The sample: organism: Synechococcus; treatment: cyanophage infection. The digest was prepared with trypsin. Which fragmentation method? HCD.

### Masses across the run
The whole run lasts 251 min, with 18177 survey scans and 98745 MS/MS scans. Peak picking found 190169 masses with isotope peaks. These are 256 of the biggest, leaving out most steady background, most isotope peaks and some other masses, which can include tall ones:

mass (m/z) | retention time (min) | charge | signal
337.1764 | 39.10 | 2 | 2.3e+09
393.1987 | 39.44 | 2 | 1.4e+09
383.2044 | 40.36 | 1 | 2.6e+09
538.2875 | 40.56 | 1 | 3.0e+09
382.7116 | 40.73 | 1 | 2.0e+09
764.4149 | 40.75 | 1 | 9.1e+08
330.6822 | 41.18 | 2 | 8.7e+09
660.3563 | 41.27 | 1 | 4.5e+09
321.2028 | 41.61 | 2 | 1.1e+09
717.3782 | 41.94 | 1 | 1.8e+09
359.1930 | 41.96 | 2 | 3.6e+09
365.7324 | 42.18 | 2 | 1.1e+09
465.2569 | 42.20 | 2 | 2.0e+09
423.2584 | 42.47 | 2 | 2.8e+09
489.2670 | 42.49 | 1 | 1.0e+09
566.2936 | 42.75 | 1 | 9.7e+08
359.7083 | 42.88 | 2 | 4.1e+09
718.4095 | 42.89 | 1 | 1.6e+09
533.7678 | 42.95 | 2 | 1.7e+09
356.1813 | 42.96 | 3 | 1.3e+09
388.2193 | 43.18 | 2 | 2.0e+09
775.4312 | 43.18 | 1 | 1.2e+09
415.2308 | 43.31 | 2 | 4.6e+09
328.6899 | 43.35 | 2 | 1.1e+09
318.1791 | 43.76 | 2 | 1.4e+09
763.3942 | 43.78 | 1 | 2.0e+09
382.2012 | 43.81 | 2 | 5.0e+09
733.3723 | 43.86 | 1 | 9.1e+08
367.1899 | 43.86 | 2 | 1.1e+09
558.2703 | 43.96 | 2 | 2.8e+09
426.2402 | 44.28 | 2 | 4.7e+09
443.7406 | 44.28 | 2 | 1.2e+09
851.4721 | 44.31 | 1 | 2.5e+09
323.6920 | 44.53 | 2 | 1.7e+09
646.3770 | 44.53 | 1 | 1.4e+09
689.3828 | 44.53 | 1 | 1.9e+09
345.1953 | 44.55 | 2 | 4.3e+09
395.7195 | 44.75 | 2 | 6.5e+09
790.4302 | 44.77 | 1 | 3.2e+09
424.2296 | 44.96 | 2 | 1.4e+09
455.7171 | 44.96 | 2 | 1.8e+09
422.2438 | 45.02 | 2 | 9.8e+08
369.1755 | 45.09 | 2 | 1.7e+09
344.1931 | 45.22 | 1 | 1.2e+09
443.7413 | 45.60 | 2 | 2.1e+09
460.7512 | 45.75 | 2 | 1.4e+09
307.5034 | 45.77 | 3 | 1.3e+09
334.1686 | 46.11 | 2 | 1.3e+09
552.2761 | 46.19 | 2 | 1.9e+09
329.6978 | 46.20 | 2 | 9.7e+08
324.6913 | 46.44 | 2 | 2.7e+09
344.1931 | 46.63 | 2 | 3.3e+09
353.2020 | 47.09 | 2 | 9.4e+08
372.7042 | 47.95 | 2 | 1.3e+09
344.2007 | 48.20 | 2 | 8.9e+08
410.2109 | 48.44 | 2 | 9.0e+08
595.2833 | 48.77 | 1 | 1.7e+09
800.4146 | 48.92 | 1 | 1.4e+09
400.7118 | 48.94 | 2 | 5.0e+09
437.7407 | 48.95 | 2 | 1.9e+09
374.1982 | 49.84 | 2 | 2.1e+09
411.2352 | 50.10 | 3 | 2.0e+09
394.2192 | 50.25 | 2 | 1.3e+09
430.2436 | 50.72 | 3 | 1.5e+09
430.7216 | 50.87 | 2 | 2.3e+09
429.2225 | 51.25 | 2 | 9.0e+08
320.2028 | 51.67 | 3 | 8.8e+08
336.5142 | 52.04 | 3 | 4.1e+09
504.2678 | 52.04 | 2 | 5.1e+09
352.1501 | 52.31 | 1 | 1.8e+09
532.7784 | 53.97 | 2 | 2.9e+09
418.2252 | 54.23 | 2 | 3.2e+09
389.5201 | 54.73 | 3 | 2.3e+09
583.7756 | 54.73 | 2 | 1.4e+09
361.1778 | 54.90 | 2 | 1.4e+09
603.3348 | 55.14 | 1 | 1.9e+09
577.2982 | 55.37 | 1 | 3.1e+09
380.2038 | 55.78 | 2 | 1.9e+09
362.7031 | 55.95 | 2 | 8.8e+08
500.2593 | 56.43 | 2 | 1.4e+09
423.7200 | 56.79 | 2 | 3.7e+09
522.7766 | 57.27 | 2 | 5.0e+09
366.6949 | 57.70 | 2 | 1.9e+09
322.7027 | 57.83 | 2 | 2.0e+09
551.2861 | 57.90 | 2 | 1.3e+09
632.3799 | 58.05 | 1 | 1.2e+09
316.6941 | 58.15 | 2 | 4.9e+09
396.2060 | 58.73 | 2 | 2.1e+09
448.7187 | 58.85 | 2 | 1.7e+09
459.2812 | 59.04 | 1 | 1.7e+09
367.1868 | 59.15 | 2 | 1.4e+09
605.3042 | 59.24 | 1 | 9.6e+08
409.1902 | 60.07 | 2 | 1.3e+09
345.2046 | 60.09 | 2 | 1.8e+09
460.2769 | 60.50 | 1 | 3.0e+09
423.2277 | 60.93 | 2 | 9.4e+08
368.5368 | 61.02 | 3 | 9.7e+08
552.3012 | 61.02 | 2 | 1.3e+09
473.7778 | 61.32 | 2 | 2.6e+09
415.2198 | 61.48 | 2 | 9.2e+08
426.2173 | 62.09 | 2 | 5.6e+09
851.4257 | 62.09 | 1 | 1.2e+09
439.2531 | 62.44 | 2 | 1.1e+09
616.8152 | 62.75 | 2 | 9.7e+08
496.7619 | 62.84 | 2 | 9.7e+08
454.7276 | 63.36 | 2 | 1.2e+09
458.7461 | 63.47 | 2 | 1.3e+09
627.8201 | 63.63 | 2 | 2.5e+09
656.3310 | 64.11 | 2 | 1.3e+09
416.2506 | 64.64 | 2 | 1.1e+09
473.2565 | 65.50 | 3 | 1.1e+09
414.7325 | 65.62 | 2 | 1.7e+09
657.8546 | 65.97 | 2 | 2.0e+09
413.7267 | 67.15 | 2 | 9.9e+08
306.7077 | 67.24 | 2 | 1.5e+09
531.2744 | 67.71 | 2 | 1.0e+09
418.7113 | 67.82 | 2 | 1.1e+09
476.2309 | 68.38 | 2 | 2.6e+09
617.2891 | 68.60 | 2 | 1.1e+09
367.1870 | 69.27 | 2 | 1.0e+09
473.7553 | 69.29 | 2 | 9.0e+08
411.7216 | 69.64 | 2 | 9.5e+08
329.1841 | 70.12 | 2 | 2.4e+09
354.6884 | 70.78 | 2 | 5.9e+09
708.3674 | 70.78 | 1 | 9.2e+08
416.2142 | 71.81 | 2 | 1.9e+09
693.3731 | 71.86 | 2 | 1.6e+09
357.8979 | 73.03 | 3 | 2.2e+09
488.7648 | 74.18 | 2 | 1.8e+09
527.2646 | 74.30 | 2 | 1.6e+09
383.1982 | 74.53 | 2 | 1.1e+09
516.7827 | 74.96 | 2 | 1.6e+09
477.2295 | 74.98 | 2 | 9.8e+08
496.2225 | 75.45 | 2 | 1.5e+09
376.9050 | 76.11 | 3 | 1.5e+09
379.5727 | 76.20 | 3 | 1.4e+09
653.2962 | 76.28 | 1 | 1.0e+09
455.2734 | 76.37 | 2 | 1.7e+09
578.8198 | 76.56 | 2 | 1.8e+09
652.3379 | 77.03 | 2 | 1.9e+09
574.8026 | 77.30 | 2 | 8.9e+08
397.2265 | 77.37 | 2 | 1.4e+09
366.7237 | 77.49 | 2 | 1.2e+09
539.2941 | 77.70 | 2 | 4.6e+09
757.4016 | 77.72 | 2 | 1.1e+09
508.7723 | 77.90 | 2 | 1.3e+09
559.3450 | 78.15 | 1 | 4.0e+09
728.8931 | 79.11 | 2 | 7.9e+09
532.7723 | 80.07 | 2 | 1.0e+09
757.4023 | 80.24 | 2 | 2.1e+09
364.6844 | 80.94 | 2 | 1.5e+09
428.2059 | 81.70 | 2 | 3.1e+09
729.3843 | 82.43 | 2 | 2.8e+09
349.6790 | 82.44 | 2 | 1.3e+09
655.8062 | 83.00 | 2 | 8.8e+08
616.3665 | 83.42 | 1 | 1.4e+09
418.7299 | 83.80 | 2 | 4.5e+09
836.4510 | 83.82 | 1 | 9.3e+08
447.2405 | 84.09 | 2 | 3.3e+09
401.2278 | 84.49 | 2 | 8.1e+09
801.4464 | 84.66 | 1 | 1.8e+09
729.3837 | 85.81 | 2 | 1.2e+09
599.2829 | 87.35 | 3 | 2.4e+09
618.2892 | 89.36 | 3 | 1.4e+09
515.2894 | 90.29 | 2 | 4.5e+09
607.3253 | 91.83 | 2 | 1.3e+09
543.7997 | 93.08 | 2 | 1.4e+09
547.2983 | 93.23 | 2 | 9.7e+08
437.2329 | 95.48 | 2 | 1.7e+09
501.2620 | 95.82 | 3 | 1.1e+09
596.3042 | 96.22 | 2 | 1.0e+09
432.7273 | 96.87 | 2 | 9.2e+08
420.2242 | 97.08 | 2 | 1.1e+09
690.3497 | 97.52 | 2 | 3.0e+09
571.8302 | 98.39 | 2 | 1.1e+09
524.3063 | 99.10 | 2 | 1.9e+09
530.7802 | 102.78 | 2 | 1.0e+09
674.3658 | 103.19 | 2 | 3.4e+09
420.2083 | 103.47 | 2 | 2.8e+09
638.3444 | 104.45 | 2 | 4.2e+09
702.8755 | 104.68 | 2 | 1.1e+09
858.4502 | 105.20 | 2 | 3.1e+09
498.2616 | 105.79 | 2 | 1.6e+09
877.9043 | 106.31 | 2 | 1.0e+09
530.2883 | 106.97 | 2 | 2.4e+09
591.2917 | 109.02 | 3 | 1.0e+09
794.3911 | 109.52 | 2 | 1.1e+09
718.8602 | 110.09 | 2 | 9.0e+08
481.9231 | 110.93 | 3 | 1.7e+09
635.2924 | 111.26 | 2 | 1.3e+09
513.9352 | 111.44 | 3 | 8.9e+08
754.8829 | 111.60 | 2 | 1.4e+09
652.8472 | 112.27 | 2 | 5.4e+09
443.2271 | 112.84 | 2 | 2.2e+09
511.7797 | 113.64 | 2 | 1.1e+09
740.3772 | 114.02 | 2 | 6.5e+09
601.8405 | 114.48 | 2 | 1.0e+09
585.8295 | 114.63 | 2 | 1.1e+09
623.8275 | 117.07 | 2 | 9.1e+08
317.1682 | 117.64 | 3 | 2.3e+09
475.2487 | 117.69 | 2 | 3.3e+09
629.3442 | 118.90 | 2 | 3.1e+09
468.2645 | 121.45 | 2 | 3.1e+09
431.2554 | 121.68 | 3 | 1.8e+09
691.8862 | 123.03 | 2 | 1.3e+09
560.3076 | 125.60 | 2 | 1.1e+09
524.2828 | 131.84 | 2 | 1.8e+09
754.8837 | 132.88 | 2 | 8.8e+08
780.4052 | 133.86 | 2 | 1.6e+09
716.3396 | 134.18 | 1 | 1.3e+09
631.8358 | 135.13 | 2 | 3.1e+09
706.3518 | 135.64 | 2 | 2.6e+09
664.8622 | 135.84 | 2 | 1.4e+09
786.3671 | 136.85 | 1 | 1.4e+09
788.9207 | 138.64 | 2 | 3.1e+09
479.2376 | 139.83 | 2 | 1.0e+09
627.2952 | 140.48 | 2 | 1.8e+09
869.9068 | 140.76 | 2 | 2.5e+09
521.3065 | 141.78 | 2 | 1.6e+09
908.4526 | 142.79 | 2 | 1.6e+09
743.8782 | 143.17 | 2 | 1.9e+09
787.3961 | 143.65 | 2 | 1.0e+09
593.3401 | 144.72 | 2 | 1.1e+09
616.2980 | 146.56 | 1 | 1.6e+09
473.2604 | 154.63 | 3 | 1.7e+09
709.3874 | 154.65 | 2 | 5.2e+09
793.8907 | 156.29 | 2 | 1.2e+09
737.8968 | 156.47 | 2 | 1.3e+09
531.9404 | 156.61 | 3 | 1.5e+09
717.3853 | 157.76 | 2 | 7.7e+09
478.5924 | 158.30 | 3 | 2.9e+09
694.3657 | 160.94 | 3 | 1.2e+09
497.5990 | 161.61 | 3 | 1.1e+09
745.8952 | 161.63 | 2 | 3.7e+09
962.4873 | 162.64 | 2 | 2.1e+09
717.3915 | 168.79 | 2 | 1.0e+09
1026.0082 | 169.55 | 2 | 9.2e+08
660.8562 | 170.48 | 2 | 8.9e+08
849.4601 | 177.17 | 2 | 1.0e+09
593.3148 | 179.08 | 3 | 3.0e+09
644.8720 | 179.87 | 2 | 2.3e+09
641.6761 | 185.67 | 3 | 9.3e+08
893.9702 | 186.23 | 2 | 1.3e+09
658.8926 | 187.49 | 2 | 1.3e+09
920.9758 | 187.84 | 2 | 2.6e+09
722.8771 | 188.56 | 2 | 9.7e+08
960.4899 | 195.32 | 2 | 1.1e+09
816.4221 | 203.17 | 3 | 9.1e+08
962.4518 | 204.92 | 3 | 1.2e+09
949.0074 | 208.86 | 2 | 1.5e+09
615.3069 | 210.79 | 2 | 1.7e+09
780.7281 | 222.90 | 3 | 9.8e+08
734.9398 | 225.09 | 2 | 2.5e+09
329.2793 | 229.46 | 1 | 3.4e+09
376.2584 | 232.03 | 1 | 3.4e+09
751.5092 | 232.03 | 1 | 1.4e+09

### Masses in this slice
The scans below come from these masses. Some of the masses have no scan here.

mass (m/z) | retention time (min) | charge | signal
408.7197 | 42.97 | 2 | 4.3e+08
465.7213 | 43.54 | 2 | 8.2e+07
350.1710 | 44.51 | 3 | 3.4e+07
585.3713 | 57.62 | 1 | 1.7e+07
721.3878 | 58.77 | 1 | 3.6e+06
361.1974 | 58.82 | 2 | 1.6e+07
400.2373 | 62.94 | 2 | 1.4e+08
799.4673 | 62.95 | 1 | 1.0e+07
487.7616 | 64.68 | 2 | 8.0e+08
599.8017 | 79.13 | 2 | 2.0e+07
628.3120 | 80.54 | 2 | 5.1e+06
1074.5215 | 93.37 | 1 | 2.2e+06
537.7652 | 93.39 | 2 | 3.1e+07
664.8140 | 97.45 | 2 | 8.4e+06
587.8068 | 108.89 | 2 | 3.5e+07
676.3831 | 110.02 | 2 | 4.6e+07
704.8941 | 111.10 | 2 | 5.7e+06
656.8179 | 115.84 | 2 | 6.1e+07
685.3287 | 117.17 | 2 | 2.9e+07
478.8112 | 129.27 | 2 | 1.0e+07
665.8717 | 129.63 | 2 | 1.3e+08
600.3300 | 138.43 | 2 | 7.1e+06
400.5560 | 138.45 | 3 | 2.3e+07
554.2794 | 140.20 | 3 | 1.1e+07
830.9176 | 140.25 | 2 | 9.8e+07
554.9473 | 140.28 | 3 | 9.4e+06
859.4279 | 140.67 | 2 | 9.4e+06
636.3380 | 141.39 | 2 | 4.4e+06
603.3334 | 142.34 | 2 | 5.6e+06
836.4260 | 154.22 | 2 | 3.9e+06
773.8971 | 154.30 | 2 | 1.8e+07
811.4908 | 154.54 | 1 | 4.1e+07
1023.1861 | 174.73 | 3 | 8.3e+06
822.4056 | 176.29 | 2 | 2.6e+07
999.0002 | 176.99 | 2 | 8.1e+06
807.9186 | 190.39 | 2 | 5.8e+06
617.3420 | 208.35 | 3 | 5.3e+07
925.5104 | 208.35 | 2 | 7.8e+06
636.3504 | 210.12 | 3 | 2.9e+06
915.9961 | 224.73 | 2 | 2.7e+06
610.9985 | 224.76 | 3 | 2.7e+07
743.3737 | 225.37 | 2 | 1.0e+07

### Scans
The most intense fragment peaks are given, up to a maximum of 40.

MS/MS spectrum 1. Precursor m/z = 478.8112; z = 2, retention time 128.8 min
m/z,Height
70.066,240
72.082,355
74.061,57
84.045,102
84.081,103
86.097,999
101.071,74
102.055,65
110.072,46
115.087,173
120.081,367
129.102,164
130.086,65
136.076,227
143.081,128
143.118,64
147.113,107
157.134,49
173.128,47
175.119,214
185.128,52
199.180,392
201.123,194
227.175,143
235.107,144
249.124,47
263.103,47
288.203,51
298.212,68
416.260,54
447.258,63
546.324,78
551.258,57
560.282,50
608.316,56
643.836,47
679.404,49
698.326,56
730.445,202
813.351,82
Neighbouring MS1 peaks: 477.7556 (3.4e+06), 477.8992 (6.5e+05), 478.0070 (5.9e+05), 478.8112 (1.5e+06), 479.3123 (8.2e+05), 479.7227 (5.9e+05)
Top hit: LIALVGSVGK, 0.99
Matched peaks: 72.082 immonium V; 84.081 immonium K-NH3; 86.097 immonium L/I; 129.102 y1-H2O; 130.086 y1-NH3; 147.113 y1; 157.134 internal-IA-CO; 185.128 internal-IA; 199.180 a2; 227.175 b2; 298.212 b3; 447.258 y5; 546.324 y6; 730.445 y8

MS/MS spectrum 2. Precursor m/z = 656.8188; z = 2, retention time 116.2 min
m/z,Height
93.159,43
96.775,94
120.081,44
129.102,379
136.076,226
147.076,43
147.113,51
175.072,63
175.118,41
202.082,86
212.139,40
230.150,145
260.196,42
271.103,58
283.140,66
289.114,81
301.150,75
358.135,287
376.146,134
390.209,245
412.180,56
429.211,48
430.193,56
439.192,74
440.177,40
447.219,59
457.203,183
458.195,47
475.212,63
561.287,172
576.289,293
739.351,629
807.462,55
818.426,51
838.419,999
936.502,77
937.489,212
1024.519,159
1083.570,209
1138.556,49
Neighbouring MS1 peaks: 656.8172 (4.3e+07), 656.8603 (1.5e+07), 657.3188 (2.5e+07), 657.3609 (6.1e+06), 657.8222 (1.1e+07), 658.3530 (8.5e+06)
Top hit: SSNSVVYWGTGR, 0.99
Matched peaks: 136.076 immonium Y; 147.076 a2; 175.072 b2; 175.118 y1; 202.082 internal-SN; 271.103 b3-H2O; 283.140 internal-NSV-H2O; 289.114 b3; 301.150 internal-NSV; 358.135 b4-H2O; 376.146 b4; 390.209 y4; 447.219 a5; 457.203 b5-H2O; 475.212 b5; 576.289 y5; 739.351 y6; 838.419 y7; 937.489 y8; 1024.519 y9; 1138.556 y10

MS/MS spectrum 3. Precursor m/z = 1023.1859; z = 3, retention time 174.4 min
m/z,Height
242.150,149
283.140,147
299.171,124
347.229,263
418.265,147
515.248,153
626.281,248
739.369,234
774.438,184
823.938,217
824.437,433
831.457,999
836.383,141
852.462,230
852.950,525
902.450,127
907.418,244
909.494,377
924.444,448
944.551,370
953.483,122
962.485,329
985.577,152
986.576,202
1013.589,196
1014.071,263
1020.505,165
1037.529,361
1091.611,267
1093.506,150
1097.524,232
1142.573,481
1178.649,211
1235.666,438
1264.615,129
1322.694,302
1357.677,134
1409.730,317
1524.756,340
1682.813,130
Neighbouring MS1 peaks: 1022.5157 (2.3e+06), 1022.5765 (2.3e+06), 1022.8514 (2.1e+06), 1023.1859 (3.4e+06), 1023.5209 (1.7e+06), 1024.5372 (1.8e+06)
Top hit: unknown

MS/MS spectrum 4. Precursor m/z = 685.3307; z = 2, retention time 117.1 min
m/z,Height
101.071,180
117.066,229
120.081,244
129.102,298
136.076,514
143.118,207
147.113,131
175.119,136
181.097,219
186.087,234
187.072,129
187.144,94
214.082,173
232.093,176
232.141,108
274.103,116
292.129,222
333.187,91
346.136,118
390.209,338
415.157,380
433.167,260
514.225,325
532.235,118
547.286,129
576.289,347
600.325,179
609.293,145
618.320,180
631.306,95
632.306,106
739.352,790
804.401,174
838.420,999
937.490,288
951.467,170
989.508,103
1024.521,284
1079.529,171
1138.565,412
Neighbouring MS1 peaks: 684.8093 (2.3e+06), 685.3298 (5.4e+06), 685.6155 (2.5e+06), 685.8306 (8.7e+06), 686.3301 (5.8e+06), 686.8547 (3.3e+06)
Compared with scan 2, the neutral mass is about 57.02 Da heavier. The peaks in common include scan 2's y1, y4, y5, y6, y7, y8, y9 and y10. Moved by the same mass: that scan's b2 to 232.093, b3 to 346.136, b4 to 433.167, b5 to 532.235.
Top hit: [+57.0215]-SSNSVVYWGTGR, 0.70
Matched peaks: 117.066 a1; 136.076 immonium Y; 175.119 y1; 214.082 b2-H2O; 232.093 b2; 232.141 y2; 333.187 y3; 346.136 b3; 390.209 y4; 415.157 b4-H2O; 433.167 b4; 514.225 b5-H2O; 532.235 b5; 576.289 y5; 631.306 b6; 739.352 y6; 838.420 y7; 937.490 y8; 1024.521 y9; 1138.565 y10

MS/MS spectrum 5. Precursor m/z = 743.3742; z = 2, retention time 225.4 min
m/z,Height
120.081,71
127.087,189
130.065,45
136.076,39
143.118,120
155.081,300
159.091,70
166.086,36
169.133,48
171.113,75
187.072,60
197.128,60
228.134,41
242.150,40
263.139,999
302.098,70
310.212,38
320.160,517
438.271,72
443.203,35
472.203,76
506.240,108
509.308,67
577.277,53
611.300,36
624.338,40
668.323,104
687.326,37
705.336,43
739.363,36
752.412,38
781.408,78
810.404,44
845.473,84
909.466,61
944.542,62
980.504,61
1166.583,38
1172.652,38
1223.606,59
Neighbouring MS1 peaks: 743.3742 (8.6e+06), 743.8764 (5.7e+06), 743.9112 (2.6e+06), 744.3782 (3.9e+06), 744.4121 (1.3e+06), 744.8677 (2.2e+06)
Top hit: GIGEDPVLQAWGPF, 0.99
Matched peaks: 120.081 immonium F; 127.087 internal-GP-CO; 143.118 a2; 155.081 internal-GP; 159.091 immonium W; 166.086 y1; 169.133 internal-PV-CO; 171.113 b2; 187.072 internal-GE; 197.128 internal-PV; 228.134 b3; 242.150 internal-LQ; 263.139 y2; 302.098 internal-GED; 310.212 internal-PVL; 320.160 y3; 438.271 internal-PVLQ; 443.203 internal-QAWG; 472.203 b5; 506.240 y4; 509.308 internal-PVLQA; 577.277 y5; 668.323 b7; 705.336 y6; 781.408 b8; 909.466 b9; 980.504 b10; 1166.583 b11; 1223.606 b12

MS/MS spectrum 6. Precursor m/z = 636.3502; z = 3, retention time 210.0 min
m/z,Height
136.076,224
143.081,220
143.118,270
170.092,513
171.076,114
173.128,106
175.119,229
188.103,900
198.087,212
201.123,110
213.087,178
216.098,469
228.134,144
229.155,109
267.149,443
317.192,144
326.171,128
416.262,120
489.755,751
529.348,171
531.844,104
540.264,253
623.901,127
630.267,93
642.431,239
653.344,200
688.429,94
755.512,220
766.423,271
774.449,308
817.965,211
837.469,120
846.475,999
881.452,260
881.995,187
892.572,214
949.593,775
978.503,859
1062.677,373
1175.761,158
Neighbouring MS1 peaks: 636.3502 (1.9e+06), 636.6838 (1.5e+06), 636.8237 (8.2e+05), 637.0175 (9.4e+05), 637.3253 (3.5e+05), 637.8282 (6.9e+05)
Top hit: [+57.0215]-SAGSGDEALLGHLLLVAAR, 0.85
Matched peaks: 143.081 internal-AA; 175.119 y1; 188.103 a2; 198.087 b2-H2O; 216.098 b2; 317.192 y3; 416.262 y4; 529.348 y5; 531.844 y10²⁺; 623.901 y12²⁺; 642.431 y6; 688.429 y13²⁺; 755.512 y7; 774.449 y15²⁺; 817.965 y16²⁺; 837.469 y17-H2O²⁺; 846.475 y17²⁺; 881.995 y18²⁺; 892.572 y8; 949.593 y9; 1062.677 y10; 1175.761 y11

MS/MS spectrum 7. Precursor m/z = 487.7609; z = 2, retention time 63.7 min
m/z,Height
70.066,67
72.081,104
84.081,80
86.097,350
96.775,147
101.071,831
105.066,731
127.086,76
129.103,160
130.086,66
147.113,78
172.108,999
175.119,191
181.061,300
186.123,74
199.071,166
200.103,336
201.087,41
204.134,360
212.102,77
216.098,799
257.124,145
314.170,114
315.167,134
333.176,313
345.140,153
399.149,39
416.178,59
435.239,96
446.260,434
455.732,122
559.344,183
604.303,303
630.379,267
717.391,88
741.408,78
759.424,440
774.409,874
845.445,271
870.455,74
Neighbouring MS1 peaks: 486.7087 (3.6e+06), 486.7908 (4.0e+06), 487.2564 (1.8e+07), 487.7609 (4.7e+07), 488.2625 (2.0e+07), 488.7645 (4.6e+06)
Top hit: SQEAILE[+57.0215]K, 0.70
Matched peaks: 84.081 immonium K-NH3; 86.097 immonium L/I; 101.071 immonium Q; 129.103 y1-H2O; 130.086 y1-NH3; 147.113 y1; 199.071 b2-NH3; 216.098 b2; 314.170 internal-EAI; 315.167 y2-H2O; 333.176 y2; 345.140 b3; 399.149 b4-NH3; 416.178 b4; 435.239 y7-H2O²⁺; 446.260 y3; 559.344 y4; 630.379 y5; 741.408 y6-H2O; 759.424 y6; 870.455 y7-NH3

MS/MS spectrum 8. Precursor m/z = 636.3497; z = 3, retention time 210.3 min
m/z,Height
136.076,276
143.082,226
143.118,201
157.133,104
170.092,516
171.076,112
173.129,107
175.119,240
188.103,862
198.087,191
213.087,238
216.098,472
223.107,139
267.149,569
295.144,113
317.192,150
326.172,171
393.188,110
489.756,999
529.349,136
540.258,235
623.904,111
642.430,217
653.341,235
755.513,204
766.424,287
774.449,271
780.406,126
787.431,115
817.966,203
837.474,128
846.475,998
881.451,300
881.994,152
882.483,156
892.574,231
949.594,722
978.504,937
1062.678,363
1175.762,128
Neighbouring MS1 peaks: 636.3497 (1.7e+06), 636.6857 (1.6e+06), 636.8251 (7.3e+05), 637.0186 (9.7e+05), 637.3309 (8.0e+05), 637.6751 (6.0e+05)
The same precursor as scan 6 and at about the same time. The peaks in common include that scan's y9, y10, y11, y12²⁺, y15²⁺, y16²⁺, y17²⁺ and y18²⁺.
Top hit: [+57.0215]-SAGSGDEALLGHLLLVAAR, 0.85
Matched peaks: 143.082 internal-AA; 175.119 y1; 188.103 a2; 198.087 b2-H2O; 216.098 b2; 317.192 y3; 529.349 y5; 623.904 y12²⁺; 642.430 y6; 755.513 y7; 774.449 y15²⁺; 817.966 y16²⁺; 837.474 y17-H2O²⁺; 846.475 y17²⁺; 881.994 y18²⁺; 892.574 y8; 949.594 y9; 1062.678 y10; 1175.762 y11

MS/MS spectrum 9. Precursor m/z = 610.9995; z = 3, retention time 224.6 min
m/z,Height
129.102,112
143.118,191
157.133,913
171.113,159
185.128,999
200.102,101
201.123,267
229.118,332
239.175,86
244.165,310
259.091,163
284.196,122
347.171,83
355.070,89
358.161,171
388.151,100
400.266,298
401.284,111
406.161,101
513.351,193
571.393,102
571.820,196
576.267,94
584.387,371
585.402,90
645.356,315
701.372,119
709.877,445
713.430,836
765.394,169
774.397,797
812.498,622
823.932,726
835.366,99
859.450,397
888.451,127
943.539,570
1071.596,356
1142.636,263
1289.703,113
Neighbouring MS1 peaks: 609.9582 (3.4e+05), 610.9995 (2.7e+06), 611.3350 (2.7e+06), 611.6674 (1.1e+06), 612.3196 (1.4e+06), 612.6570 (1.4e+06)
Top hit: LAVEEFAQMVEALRPK, 0.99
Matched peaks: 129.102 y1-H2O; 143.118 internal-AV-CO; 157.133 a2; 171.113 internal-AV; 185.128 b2; 200.102 internal-AQ; 201.123 internal-VE-CO; 229.118 internal-VE; 244.165 y2; 259.091 internal-EE; 284.196 b3; 347.171 internal-FAQ; 358.161 internal-VEE; 388.151 internal-EEF-H2O; 400.266 y3; 406.161 internal-EEF; 513.351 y4; 571.820 y10²⁺; 584.387 y5; 645.356 y11²⁺; 709.877 y12²⁺; 713.430 y6; 765.394 y13-H2O²⁺; 774.397 y13²⁺; 812.498 y7; 823.932 y14²⁺; 859.450 y15²⁺; 888.451 b8; 943.539 y8; 1071.596 y9; 1142.636 y10; 1289.703 y11

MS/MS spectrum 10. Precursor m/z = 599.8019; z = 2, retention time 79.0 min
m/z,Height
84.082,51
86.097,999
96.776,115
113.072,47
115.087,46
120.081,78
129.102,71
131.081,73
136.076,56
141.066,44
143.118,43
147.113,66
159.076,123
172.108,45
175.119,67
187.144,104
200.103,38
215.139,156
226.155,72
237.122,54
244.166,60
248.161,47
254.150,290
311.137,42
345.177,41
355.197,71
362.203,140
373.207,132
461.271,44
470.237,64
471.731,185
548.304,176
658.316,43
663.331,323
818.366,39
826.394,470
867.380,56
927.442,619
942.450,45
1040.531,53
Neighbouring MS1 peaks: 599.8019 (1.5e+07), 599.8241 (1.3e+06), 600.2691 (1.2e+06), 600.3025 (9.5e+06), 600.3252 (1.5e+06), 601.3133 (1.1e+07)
Top hit: GTITYDSVNTK, 0.99
Matched peaks: 84.082 immonium K-NH3; 86.097 immonium L/I; 129.102 y1-H2O; 131.081 a2; 136.076 immonium Y; 141.066 b2-H2O; 147.113 y1; 159.076 b2; 187.144 internal-TI-CO; 215.139 internal-TI; 244.166 a3; 248.161 y2; 254.150 b3-H2O; 345.177 y3-NH3; 355.197 b4-H2O; 362.203 y3; 373.207 b4; 461.271 y4; 548.304 y5; 663.331 y6; 826.394 y7; 927.442 y8; 1040.531 y9

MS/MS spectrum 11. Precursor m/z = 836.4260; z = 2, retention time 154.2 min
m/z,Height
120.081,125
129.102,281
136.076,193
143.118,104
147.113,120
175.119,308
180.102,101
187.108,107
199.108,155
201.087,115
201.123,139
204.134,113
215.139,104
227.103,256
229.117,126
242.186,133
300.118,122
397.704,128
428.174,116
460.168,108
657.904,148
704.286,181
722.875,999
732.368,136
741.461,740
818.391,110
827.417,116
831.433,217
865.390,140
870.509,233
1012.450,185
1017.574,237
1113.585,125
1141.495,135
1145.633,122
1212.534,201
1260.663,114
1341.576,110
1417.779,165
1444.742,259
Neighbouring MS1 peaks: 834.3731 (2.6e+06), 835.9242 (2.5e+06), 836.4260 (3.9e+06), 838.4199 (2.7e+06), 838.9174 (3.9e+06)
Top hit: PEPSDQFEPGSVLIR selected as M+1, 0.99
Matched peaks: 120.081 immonium F; 175.119 y1; 187.108 internal-SV; 199.108 a2; 227.103 b2; 300.118 internal-PSD; 704.286 internal-PSDQFE; 722.875 y13²⁺; 741.461 y7; 827.417 prec-NH3²⁺; 870.509 y8; 1017.574 y9; 1145.633 y10; 1260.663 y11; 1444.742 y13

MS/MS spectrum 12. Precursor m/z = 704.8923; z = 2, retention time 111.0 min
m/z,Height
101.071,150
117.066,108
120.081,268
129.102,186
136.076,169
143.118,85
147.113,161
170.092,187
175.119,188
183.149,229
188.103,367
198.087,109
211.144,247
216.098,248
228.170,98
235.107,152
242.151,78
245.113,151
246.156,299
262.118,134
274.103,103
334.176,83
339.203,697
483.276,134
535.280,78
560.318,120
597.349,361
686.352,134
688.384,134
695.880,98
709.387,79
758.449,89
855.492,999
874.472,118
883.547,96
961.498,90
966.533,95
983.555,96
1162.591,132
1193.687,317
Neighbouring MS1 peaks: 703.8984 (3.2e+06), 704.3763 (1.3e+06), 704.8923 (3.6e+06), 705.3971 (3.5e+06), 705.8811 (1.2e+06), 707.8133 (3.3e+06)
Top hit: [+57.0215]-SAPLQPGENVIVK, 0.35
Matched peaks: 101.071 immonium Q; 117.066 a1; 129.102 y1-H2O; 147.113 y1; 183.149 internal-PL-CO; 188.103 a2; 198.087 b2-H2O; 211.144 internal-PL; 216.098 b2; 228.170 y2-H2O; 242.151 internal-LQ; 339.203 internal-PLQ; 483.276 y9-H2O²⁺; 597.349 y11²⁺; 758.449 y7; 855.492 y8; 966.533 y9-NH3; 983.555 y9; 1193.687 y11

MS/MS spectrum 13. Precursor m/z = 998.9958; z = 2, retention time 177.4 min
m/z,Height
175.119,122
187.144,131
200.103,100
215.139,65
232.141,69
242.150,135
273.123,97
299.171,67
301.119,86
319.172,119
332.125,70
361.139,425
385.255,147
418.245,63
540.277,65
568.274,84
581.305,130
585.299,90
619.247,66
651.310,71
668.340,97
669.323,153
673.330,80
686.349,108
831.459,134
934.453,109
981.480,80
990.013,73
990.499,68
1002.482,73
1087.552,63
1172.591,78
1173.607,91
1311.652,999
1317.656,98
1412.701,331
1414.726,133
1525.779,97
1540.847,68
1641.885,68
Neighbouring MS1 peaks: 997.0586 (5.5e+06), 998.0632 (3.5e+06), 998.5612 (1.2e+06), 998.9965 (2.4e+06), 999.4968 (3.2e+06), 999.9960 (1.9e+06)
Top hit: AGQTNLTPQFMQVYVSGR, 0.90
Matched peaks: 175.119 y1; 187.144 internal-LT-CO; 215.139 internal-LT; 232.141 y2; 319.172 y3; 418.245 y4; 568.274 b6-NH3; 581.305 y5; 585.299 b6; 668.340 b7-H2O; 669.323 b7-NH3; 686.349 b7; 1311.652 y11; 1412.701 y12; 1525.779 y13

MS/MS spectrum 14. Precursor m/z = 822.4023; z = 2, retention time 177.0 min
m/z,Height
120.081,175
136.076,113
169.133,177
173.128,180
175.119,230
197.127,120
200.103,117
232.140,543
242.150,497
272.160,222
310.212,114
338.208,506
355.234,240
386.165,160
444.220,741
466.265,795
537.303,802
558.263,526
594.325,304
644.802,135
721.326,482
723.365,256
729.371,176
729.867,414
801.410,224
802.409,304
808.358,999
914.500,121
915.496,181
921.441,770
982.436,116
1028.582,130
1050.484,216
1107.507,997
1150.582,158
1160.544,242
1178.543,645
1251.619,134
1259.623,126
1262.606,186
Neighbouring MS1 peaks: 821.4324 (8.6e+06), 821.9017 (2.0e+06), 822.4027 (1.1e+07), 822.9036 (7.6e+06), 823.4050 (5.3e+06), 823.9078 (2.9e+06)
Top hit: [-17.0265]-QLLQAGELSYNPDGR, 0.99
Matched peaks: 136.076 immonium Y; 175.119 y1; 197.127 a2; 200.103 internal-QA; 232.140 y2; 242.150 internal-LQ; 310.212 a3; 338.208 b3; 355.234 internal-LLQ; 386.165 internal-QAGE; 444.220 y4; 466.265 b4; 537.303 b5; 558.263 y5; 594.325 b6; 644.802 y12-H2O²⁺; 721.326 y6; 723.365 b7; 808.358 y7; 921.441 y8; 1050.484 y9; 1107.507 y10; 1178.543 y11

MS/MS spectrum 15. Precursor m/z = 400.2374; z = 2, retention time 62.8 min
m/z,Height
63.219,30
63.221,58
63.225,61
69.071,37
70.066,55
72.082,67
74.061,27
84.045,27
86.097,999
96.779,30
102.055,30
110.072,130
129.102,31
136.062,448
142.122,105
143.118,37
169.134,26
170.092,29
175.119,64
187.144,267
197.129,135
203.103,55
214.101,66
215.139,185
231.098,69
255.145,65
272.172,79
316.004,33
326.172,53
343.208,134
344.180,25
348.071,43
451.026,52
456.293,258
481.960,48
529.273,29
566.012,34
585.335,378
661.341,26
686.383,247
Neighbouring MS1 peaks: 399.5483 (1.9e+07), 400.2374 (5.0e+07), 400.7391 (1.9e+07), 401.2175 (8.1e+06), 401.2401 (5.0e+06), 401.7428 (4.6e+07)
Top hit: ITEIAPR, 0.99
Matched peaks: 70.066 immonium P; 74.061 immonium T; 84.045 immonium E-H2O; 86.097 immonium L/I; 102.055 immonium E; 175.119 y1; 187.144 a2; 197.129 b2-H2O; 203.103 internal-TE-CO; 215.139 b2; 231.098 internal-TE; 255.145 y2-NH3; 272.172 y2; 326.172 b3-H2O; 343.208 y3; 344.180 b3; 456.293 y4; 585.335 y5; 686.383 y6

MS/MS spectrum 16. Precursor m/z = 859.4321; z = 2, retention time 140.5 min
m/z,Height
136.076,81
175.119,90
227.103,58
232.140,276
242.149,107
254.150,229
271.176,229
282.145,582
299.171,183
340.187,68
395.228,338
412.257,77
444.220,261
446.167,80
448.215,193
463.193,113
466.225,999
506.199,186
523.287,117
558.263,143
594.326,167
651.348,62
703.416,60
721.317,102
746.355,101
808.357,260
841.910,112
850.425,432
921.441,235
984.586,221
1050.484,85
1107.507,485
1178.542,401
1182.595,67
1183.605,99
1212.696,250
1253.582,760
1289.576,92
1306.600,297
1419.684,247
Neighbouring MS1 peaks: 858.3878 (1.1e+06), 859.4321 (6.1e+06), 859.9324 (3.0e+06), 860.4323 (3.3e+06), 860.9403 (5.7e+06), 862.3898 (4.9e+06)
Top hit: unassigned

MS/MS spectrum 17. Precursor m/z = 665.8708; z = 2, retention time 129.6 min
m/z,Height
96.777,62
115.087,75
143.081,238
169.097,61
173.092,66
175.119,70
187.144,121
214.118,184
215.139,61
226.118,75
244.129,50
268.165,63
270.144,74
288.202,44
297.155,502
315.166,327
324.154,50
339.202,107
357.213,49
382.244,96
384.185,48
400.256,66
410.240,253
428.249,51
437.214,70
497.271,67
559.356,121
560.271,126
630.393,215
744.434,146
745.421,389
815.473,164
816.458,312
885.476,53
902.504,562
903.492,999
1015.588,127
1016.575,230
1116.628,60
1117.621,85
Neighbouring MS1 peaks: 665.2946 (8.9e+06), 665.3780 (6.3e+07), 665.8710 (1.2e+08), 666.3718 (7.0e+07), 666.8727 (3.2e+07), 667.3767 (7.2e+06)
Top hit: AAATISAN[+0.9840]ASAIIR, 0.95
Matched peaks: 115.087 a2; 143.081 b2; 173.092 internal-AT; 175.119 y1; 187.144 internal-TI-CO; 214.118 b3; 215.139 internal-TI; 226.118 internal-AAT-H2O; 244.129 internal-AAT; 288.202 y2; 297.155 b4-H2O; 315.166 b4; 357.213 internal-AATI; 400.256 a5; 410.240 b5-H2O; 428.249 b5; 497.271 b6-H2O; 559.356 y5; 630.393 y6; 745.421 y7; 816.458 y8; 885.476 y9-H2O; 903.492 y9; 1016.575 y10; 1117.621 y11

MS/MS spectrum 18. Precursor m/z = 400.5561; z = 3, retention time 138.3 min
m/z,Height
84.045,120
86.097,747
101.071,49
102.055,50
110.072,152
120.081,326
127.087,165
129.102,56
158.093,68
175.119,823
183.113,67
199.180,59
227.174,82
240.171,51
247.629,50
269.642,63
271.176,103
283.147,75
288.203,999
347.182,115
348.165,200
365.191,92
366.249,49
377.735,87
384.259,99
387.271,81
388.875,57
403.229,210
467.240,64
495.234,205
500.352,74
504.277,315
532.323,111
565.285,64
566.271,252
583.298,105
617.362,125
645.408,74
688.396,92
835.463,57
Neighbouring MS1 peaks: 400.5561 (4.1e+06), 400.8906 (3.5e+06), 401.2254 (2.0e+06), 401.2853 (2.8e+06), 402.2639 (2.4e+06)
Top hit: QVHFALTDLR, 0.99
Matched peaks: 84.045 immonium Q-NH3; 86.097 immonium L/I; 101.071 a1; 110.072 immonium H; 120.081 immonium F; 158.093 y1-NH3; 175.119 y1; 247.629 b4-H2O²⁺; 271.176 y2-NH3; 283.147 b5-H2O²⁺; 288.203 y2; 347.182 b3-H2O; 348.165 b3-NH3; 365.191 b3; 403.229 y3; 495.234 b4-NH3; 504.277 y4; 565.285 b5-H2O; 566.271 b5-NH3; 583.298 b5; 617.362 y5; 688.396 y6; 835.463 y7

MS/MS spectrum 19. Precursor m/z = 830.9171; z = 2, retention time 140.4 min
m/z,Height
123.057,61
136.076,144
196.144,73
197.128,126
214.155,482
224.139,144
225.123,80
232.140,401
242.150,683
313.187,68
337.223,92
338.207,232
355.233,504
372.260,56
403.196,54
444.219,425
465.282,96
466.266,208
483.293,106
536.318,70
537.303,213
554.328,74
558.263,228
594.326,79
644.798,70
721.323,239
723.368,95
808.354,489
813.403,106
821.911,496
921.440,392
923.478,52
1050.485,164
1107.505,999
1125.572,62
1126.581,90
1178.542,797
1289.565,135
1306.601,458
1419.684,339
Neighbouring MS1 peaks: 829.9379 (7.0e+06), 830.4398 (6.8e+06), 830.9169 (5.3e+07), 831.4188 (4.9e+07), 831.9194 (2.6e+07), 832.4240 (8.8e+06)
Relative to scan 14, this peptide measures about 17.03 Da heavier. The peaks in common include that scan's y4, y5, y6, y7, y8, y9, y10 and y11. Shifted by that mass: scan 14's b3 to 355.233, b4 to 483.293, b5 to 554.328.
Top hit: QLLQAGELSYNPDGR, 0.99
Matched peaks: 136.076 immonium Y; 214.155 a2; 224.139 b2-H2O; 225.123 b2-NH3; 232.140 y2; 242.150 b2; 313.187 internal-LQA; 337.223 b3-H2O; 338.207 b3-NH3; 355.233 b3; 444.219 y4; 465.282 b4-H2O; 466.266 b4-NH3; 483.293 b4; 536.318 b5-H2O; 537.303 b5-NH3; 554.328 b5; 558.263 y5; 594.326 b6-NH3; 644.798 y12-H2O²⁺; 721.323 y6; 723.368 b7-NH3; 808.354 y7; 821.911 prec-H2O²⁺; 921.440 y8; 923.478 b9-NH3; 1050.485 y9; 1107.505 y10; 1178.542 y11; 1289.565 y12-NH3; 1306.601 y12; 1419.684 y13

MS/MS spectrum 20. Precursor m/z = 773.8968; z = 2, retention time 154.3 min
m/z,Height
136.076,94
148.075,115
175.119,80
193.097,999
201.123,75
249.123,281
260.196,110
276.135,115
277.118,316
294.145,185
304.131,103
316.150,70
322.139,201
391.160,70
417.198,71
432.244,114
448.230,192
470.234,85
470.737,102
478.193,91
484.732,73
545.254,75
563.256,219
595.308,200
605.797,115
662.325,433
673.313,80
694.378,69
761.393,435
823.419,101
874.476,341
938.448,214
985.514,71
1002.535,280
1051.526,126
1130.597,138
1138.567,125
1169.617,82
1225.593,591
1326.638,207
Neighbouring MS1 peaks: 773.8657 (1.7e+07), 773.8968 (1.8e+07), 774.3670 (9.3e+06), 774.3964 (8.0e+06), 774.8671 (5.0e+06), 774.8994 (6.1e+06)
Top hit: LSDTQQLVVDSWR, 0.99
Matched peaks: 175.119 y1; 201.123 b2; 316.150 b3; 417.198 b4; 448.230 y3; 545.254 b5; 563.256 y4; 662.325 y5; 673.313 b6; 761.393 y6; 874.476 y7; 985.514 y8-NH3; 1002.535 y8; 1130.597 y9

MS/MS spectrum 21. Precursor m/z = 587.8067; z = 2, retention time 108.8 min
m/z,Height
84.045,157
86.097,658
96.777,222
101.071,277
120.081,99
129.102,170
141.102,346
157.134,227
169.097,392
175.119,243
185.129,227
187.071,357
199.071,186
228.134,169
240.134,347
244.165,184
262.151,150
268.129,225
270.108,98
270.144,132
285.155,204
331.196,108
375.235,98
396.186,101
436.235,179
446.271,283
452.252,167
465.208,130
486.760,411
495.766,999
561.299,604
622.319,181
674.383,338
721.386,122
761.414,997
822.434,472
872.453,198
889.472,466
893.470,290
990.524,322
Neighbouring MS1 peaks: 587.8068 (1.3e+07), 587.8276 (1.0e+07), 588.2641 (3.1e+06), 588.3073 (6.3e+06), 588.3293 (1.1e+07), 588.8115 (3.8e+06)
Top hit: EGVQSIDALSR, 0.99
Matched peaks: 84.045 immonium E-H2O; 86.097 immonium L/I; 101.071 immonium Q; 157.134 internal-AL-CO; 175.119 y1; 185.129 internal-AL; 187.071 b2; 228.134 internal-VQ; 262.151 y2; 268.129 b3-H2O; 285.155 internal-GVQ; 375.235 y3; 396.186 b4-H2O; 436.235 y8-H2O²⁺; 446.271 y4; 561.299 y5; 674.383 y6; 761.414 y7; 872.453 y8-NH3; 889.472 y8

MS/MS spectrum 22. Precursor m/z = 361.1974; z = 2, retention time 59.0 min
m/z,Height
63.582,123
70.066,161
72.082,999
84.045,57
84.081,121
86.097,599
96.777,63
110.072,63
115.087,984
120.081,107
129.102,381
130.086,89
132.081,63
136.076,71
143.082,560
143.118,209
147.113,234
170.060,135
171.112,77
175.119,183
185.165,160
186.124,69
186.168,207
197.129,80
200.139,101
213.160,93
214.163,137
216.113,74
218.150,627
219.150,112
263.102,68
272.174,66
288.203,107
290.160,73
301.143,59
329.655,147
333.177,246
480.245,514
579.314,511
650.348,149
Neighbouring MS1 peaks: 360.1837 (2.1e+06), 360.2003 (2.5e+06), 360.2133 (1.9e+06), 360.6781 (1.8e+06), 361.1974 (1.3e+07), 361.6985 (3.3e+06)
Top hit: AAVFDAK, 0.99
Matched peaks: 72.082 immonium V; 84.081 immonium K-NH3; 115.087 a2; 120.081 immonium F; 129.102 y1-H2O; 130.086 y1-NH3; 143.082 b2; 143.118 internal-AV-CO; 147.113 y1; 171.112 internal-AV; 200.139 y2-H2O; 218.150 y2; 263.102 internal-FD; 290.160 y5²⁺; 333.177 y3; 480.245 y4; 579.314 y5; 650.348 y6

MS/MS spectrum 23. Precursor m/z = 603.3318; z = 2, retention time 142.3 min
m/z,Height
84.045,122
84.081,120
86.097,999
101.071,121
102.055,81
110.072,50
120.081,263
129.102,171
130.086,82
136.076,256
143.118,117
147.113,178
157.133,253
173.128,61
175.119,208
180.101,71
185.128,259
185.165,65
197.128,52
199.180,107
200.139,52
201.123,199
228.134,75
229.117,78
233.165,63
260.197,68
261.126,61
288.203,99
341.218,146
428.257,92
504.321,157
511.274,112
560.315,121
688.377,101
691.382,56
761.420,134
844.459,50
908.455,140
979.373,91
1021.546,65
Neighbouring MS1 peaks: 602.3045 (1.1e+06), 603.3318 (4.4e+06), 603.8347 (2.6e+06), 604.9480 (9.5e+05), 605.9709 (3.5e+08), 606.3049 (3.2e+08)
Top hit: LALM[+15.9949]EQPFIK, 0.99
Matched peaks: 84.045 immonium E-H2O; 84.081 immonium K-NH3; 86.097 immonium L/I; 101.071 immonium Q; 102.055 immonium E; 120.081 immonium F; 129.102 y1-H2O; 130.086 y1-NH3; 147.113 y1; 157.133 a2; 185.128 b2; 260.197 y2; 261.126 internal-LM[+15.9949]; 504.321 y4; 511.274 y8²⁺; 761.420 y6; 844.459 y7-CH4SO; 908.455 y7; 1021.546 y8

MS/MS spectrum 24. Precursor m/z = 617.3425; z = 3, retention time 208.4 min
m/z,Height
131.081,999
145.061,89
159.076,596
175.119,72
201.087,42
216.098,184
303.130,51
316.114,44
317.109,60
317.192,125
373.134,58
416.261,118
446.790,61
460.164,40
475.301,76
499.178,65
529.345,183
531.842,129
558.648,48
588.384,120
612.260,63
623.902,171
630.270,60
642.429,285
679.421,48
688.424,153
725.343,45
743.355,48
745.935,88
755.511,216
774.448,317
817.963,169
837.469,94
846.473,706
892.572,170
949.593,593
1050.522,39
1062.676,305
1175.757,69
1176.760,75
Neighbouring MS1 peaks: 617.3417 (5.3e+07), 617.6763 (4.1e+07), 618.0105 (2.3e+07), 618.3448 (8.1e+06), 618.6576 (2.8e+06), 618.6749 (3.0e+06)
Against scan 8, the neutral mass is about 57.02 Da lighter. Shared peaks include scan 8's y8, y9, y10, y11, y12²⁺, y15²⁺, y16²⁺ and y17²⁺. Shifted by that mass: scan 8's b2 to 159.076.
Top hit: SAGSGDEALLGHLLLVAAR, 0.99
Matched peaks: 131.081 a2; 145.061 internal-GS; 159.076 b2; 175.119 y1; 201.087 internal-EA; 216.098 b3; 303.130 b4; 316.114 internal-DEA; 317.109 internal-GSGD; 317.192 y3; 373.134 internal-GDEA; 416.261 y4; 446.790 y8²⁺; 475.301 y9²⁺; 529.345 y5; 531.842 y10²⁺; 588.384 y11²⁺; 623.902 y12²⁺; 642.429 y6; 679.421 y13-H2O²⁺; 688.424 y13²⁺; 745.935 y14²⁺; 755.511 y7; 774.448 y15²⁺; 817.963 y16²⁺; 837.469 y17-H2O²⁺; 846.473 y17²⁺; 892.572 y8; 949.593 y9; 1062.676 y10; 1175.757 y11; 1176.760 y11 iso1

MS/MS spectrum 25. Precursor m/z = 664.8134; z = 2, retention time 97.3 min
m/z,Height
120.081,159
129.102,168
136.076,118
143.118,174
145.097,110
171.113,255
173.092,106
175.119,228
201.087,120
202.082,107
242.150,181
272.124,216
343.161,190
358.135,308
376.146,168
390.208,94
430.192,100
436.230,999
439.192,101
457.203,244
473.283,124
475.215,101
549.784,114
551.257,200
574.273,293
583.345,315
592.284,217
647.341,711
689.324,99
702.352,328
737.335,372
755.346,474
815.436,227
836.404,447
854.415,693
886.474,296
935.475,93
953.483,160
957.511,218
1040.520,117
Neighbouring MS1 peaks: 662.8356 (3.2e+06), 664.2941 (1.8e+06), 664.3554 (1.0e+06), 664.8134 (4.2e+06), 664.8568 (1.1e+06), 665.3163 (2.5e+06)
Against scan 2, this peptide measures about 15.99 Da heavier. The peaks in common include scan 2's b4, b5, y1 and y4. Shifted by that mass: that scan's y5 to 592.284, y6 to 755.346, y7 to 854.415, y8 to 953.483, y9 to 1040.520.
Top hit: SSNSVVYW[+15.9949]GTGR, 0.90
Matched peaks: 136.076 immonium Y; 175.119 y1; 202.082 internal-SN; 358.135 b4-H2O; 376.146 b4; 390.208 y4; 457.203 b5-H2O; 475.215 b5; 592.284 y5; 755.346 y6; 836.404 y7-H2O; 854.415 y7; 935.475 y8-H2O; 953.483 y8; 1040.520 y9

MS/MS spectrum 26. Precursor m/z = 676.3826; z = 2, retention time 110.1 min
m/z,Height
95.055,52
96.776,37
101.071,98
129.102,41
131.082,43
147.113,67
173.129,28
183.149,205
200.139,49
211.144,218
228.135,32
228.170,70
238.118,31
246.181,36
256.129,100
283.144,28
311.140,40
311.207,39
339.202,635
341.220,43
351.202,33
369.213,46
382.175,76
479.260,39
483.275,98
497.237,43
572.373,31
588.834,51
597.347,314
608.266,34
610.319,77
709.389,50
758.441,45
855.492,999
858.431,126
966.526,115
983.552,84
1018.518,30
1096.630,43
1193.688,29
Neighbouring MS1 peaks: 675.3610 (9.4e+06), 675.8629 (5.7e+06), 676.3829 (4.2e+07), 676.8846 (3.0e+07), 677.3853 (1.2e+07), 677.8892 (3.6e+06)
Top hit: SAPLQPGENVIVK, 0.99
Matched peaks: 101.071 immonium Q; 129.102 y1-H2O; 131.082 a2; 147.113 y1; 183.149 internal-PL-CO; 211.144 internal-PL; 228.135 a3; 228.170 y2-H2O; 238.118 b3-H2O; 246.181 y2; 256.129 b3; 339.202 internal-PLQ; 341.220 a4; 351.202 b4-H2O; 369.213 b4; 479.260 b5-H2O; 483.275 y9-H2O²⁺; 497.237 internal-PGENV; 572.373 y5; 588.834 y11-NH3²⁺; 597.347 y11²⁺; 610.319 internal-PGENVI; 758.441 y7; 855.492 y8; 966.526 y9-NH3; 983.552 y9; 1096.630 y10; 1193.688 y11

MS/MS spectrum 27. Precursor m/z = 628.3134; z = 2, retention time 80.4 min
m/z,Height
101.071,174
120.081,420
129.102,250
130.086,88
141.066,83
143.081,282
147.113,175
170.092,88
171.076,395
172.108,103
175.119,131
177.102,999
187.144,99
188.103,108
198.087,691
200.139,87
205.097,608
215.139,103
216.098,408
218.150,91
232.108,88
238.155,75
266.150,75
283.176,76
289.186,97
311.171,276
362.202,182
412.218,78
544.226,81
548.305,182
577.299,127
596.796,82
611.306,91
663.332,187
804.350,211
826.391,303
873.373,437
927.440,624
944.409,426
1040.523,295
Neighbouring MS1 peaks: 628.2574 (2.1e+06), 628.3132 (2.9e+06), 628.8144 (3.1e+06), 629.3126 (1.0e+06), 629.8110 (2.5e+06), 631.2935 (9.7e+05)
Against scan 10, the neutral mass is about 57.02 Da heavier. Shared peaks include scan 10's y1, y3, y5, y6, y7, y8 and y9. Moved by the same mass: scan 10's b2 to 216.098.
Top hit: [+57.0215]-GTITYDSVNTK, 0.65
Matched peaks: 129.102 y1-H2O; 130.086 y1-NH3; 147.113 y1; 188.103 a2; 198.087 b2-H2O; 216.098 b2; 311.171 b3-H2O; 362.202 y3; 412.218 b4-H2O; 548.305 y5; 663.332 y6; 826.391 y7; 927.440 y8; 1040.523 y9

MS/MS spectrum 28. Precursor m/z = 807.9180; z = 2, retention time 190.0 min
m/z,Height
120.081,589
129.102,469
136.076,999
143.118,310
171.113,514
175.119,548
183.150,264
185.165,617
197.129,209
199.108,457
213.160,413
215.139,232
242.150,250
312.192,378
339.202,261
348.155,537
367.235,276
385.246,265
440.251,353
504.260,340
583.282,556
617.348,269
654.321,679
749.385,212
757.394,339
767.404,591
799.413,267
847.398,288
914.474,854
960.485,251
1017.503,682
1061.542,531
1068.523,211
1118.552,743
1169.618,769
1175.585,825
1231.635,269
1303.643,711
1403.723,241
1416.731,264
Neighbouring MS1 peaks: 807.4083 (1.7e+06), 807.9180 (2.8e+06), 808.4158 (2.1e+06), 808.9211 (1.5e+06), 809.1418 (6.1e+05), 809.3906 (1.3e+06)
Top hit: TPIQNFFLAGSYTR, 0.99
Matched peaks: 120.081 immonium F; 136.076 immonium Y; 171.113 a2; 175.119 y1; 199.108 b2; 242.150 internal-IQ; 312.192 b3; 339.202 internal-PIQ; 440.251 b4; 583.282 y5; 654.321 y6; 757.394 y13²⁺; 767.404 y7; 914.474 y8; 1061.542 y9; 1175.585 y10; 1303.643 y11; 1416.731 y12

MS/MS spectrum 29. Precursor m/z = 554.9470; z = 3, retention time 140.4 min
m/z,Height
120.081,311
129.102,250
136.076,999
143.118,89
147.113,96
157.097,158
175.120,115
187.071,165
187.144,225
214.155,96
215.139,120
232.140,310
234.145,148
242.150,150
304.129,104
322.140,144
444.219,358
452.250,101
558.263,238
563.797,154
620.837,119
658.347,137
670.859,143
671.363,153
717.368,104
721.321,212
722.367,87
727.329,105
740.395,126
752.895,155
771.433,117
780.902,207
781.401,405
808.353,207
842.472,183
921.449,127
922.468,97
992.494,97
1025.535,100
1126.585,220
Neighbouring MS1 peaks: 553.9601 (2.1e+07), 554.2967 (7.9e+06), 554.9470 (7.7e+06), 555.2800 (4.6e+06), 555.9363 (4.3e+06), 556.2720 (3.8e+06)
Top hit: QLLQAGELSYNPDGR selected as M+2, 0.85
Matched peaks: 136.076 immonium Y; 175.120 y1; 214.155 a2; 232.140 y2; 242.150 b2; 444.219 y4; 558.263 y5; 721.321 y6; 740.395 b7; 808.353 y7; 921.449 y8

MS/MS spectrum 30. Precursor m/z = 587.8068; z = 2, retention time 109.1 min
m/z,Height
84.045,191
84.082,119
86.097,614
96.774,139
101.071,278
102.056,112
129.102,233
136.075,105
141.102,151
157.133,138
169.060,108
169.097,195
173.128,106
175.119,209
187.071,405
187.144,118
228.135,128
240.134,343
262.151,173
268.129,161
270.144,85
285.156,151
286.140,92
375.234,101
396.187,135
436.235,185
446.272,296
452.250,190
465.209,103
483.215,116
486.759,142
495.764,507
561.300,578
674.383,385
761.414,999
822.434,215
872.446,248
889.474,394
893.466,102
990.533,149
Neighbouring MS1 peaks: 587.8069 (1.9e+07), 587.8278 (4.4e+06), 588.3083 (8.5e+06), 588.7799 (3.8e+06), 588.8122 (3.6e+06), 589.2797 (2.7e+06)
Same precursor as scan 21 and at about the same time. Shared peaks include scan 21's y1, y2, y3, y4, y5, y6, y7 and y8.
Top hit: EGVQSIDALSR, 0.99
Matched peaks: 84.045 immonium E-H2O; 86.097 immonium L/I; 101.071 immonium Q; 102.056 a1; 169.060 b2-H2O; 175.119 y1; 187.071 b2; 228.135 internal-VQ; 262.151 y2; 268.129 b3-H2O; 285.156 internal-GVQ; 286.140 b3; 375.234 y3; 396.187 b4-H2O; 436.235 y8-H2O²⁺; 446.272 y4; 483.215 b5-H2O; 561.300 y5; 674.383 y6; 761.414 y7; 872.446 y8-NH3; 889.474 y8

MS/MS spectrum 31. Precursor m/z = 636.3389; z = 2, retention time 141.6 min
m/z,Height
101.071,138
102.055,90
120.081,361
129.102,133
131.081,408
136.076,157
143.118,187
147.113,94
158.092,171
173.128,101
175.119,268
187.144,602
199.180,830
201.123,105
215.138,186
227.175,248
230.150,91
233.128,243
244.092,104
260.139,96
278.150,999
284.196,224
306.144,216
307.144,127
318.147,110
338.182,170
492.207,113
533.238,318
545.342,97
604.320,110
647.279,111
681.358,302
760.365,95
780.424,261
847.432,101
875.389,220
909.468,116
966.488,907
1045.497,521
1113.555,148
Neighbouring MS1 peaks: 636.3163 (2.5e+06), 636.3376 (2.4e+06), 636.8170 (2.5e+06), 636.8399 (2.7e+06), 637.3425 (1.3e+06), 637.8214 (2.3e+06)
Top hit: IIGIDINPEC[+57.0215]K, 0.99
Matched peaks: 102.055 immonium E; 129.102 y1-H2O; 147.113 y1; 199.180 a2; 227.175 b2; 284.196 b3; 307.144 y2; 533.238 y4; 647.279 y5; 760.365 y6; 875.389 y7; 1045.497 y9

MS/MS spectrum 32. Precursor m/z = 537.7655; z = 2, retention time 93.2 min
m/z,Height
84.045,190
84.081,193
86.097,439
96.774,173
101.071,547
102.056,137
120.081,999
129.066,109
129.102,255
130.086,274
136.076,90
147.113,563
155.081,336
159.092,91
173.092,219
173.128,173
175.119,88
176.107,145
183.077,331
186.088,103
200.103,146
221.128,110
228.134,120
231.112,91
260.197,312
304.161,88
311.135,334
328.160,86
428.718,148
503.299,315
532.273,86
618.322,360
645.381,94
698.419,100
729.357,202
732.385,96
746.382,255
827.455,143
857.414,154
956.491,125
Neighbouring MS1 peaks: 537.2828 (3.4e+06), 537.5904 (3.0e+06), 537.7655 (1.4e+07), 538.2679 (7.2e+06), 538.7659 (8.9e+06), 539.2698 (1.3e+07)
Top hit: EAQQDGWLK, 0.99
Matched peaks: 84.045 immonium E-H2O; 84.081 immonium K-NH3; 86.097 immonium L/I; 101.071 immonium Q; 102.056 a1; 129.102 y1-H2O; 130.086 y1-NH3; 147.113 y1; 159.092 immonium W; 173.092 a2; 183.077 b2-H2O; 200.103 internal-AQ; 260.197 y2; 311.135 b3-H2O; 328.160 internal-AQQ; 428.718 y7-H2O²⁺; 503.299 y4; 618.322 y5; 729.357 y6-NH3; 746.382 y6; 857.414 y7-NH3

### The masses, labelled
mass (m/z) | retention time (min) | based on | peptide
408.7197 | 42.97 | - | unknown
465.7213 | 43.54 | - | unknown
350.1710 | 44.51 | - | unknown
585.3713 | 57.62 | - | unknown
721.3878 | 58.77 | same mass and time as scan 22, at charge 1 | AAVFDAK
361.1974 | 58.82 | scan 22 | AAVFDAK
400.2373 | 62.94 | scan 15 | ITEIAPR
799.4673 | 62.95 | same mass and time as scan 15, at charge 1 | ITEIAPR
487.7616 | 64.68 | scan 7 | SQEAILE[+57.0215]K (uncertain)
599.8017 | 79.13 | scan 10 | GTITYDSVNTK
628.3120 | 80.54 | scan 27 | [+57.0215]-GTITYDSVNTK (uncertain)
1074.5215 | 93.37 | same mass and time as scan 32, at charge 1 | EAQQDGWLK
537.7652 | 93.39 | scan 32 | EAQQDGWLK
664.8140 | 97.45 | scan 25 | SSNSVVYW[+15.9949]GTGR
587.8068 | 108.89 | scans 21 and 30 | EGVQSIDALSR
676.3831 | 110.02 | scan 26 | SAPLQPGENVIVK
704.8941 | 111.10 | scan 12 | [+57.0215]-SAPLQPGENVIVK (only a guess)
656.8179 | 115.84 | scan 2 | SSNSVVYWGTGR
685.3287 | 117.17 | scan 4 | [+57.0215]-SSNSVVYWGTGR (uncertain)
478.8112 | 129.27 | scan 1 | LIALVGSVGK
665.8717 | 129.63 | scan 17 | AAATISAN[+0.9840]ASAIIR
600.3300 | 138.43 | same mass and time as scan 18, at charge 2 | QVHFALTDLR
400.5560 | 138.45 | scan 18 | QVHFALTDLR
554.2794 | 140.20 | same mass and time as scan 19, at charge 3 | QLLQAGELSYNPDGR
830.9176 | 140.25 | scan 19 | QLLQAGELSYNPDGR
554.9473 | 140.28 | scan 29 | QLLQAGELSYNPDGR selected as M+2
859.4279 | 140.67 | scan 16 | unknown
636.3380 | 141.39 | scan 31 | IIGIDINPEC[+57.0215]K
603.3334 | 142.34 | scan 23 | LALM[+15.9949]EQPFIK
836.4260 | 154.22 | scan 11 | PEPSDQFEPGSVLIR selected as M+1
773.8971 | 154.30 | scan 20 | LSDTQQLVVDSWR
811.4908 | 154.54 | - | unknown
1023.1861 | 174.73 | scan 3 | unknown
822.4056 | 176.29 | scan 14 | [-17.0265]-QLLQAGELSYNPDGR
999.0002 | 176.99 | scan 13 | AGQTNLTPQFMQVYVSGR
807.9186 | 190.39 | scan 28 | TPIQNFFLAGSYTR
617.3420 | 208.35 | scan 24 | SAGSGDEALLGHLLLVAAR
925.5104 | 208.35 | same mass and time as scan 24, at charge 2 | SAGSGDEALLGHLLLVAAR
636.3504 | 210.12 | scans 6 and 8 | [+57.0215]-SAGSGDEALLGHLLLVAAR
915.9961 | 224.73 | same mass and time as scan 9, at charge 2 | LAVEEFAQMVEALRPK
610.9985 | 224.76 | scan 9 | LAVEEFAQMVEALRPK
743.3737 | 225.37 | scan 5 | GIGEDPVLQAWGPF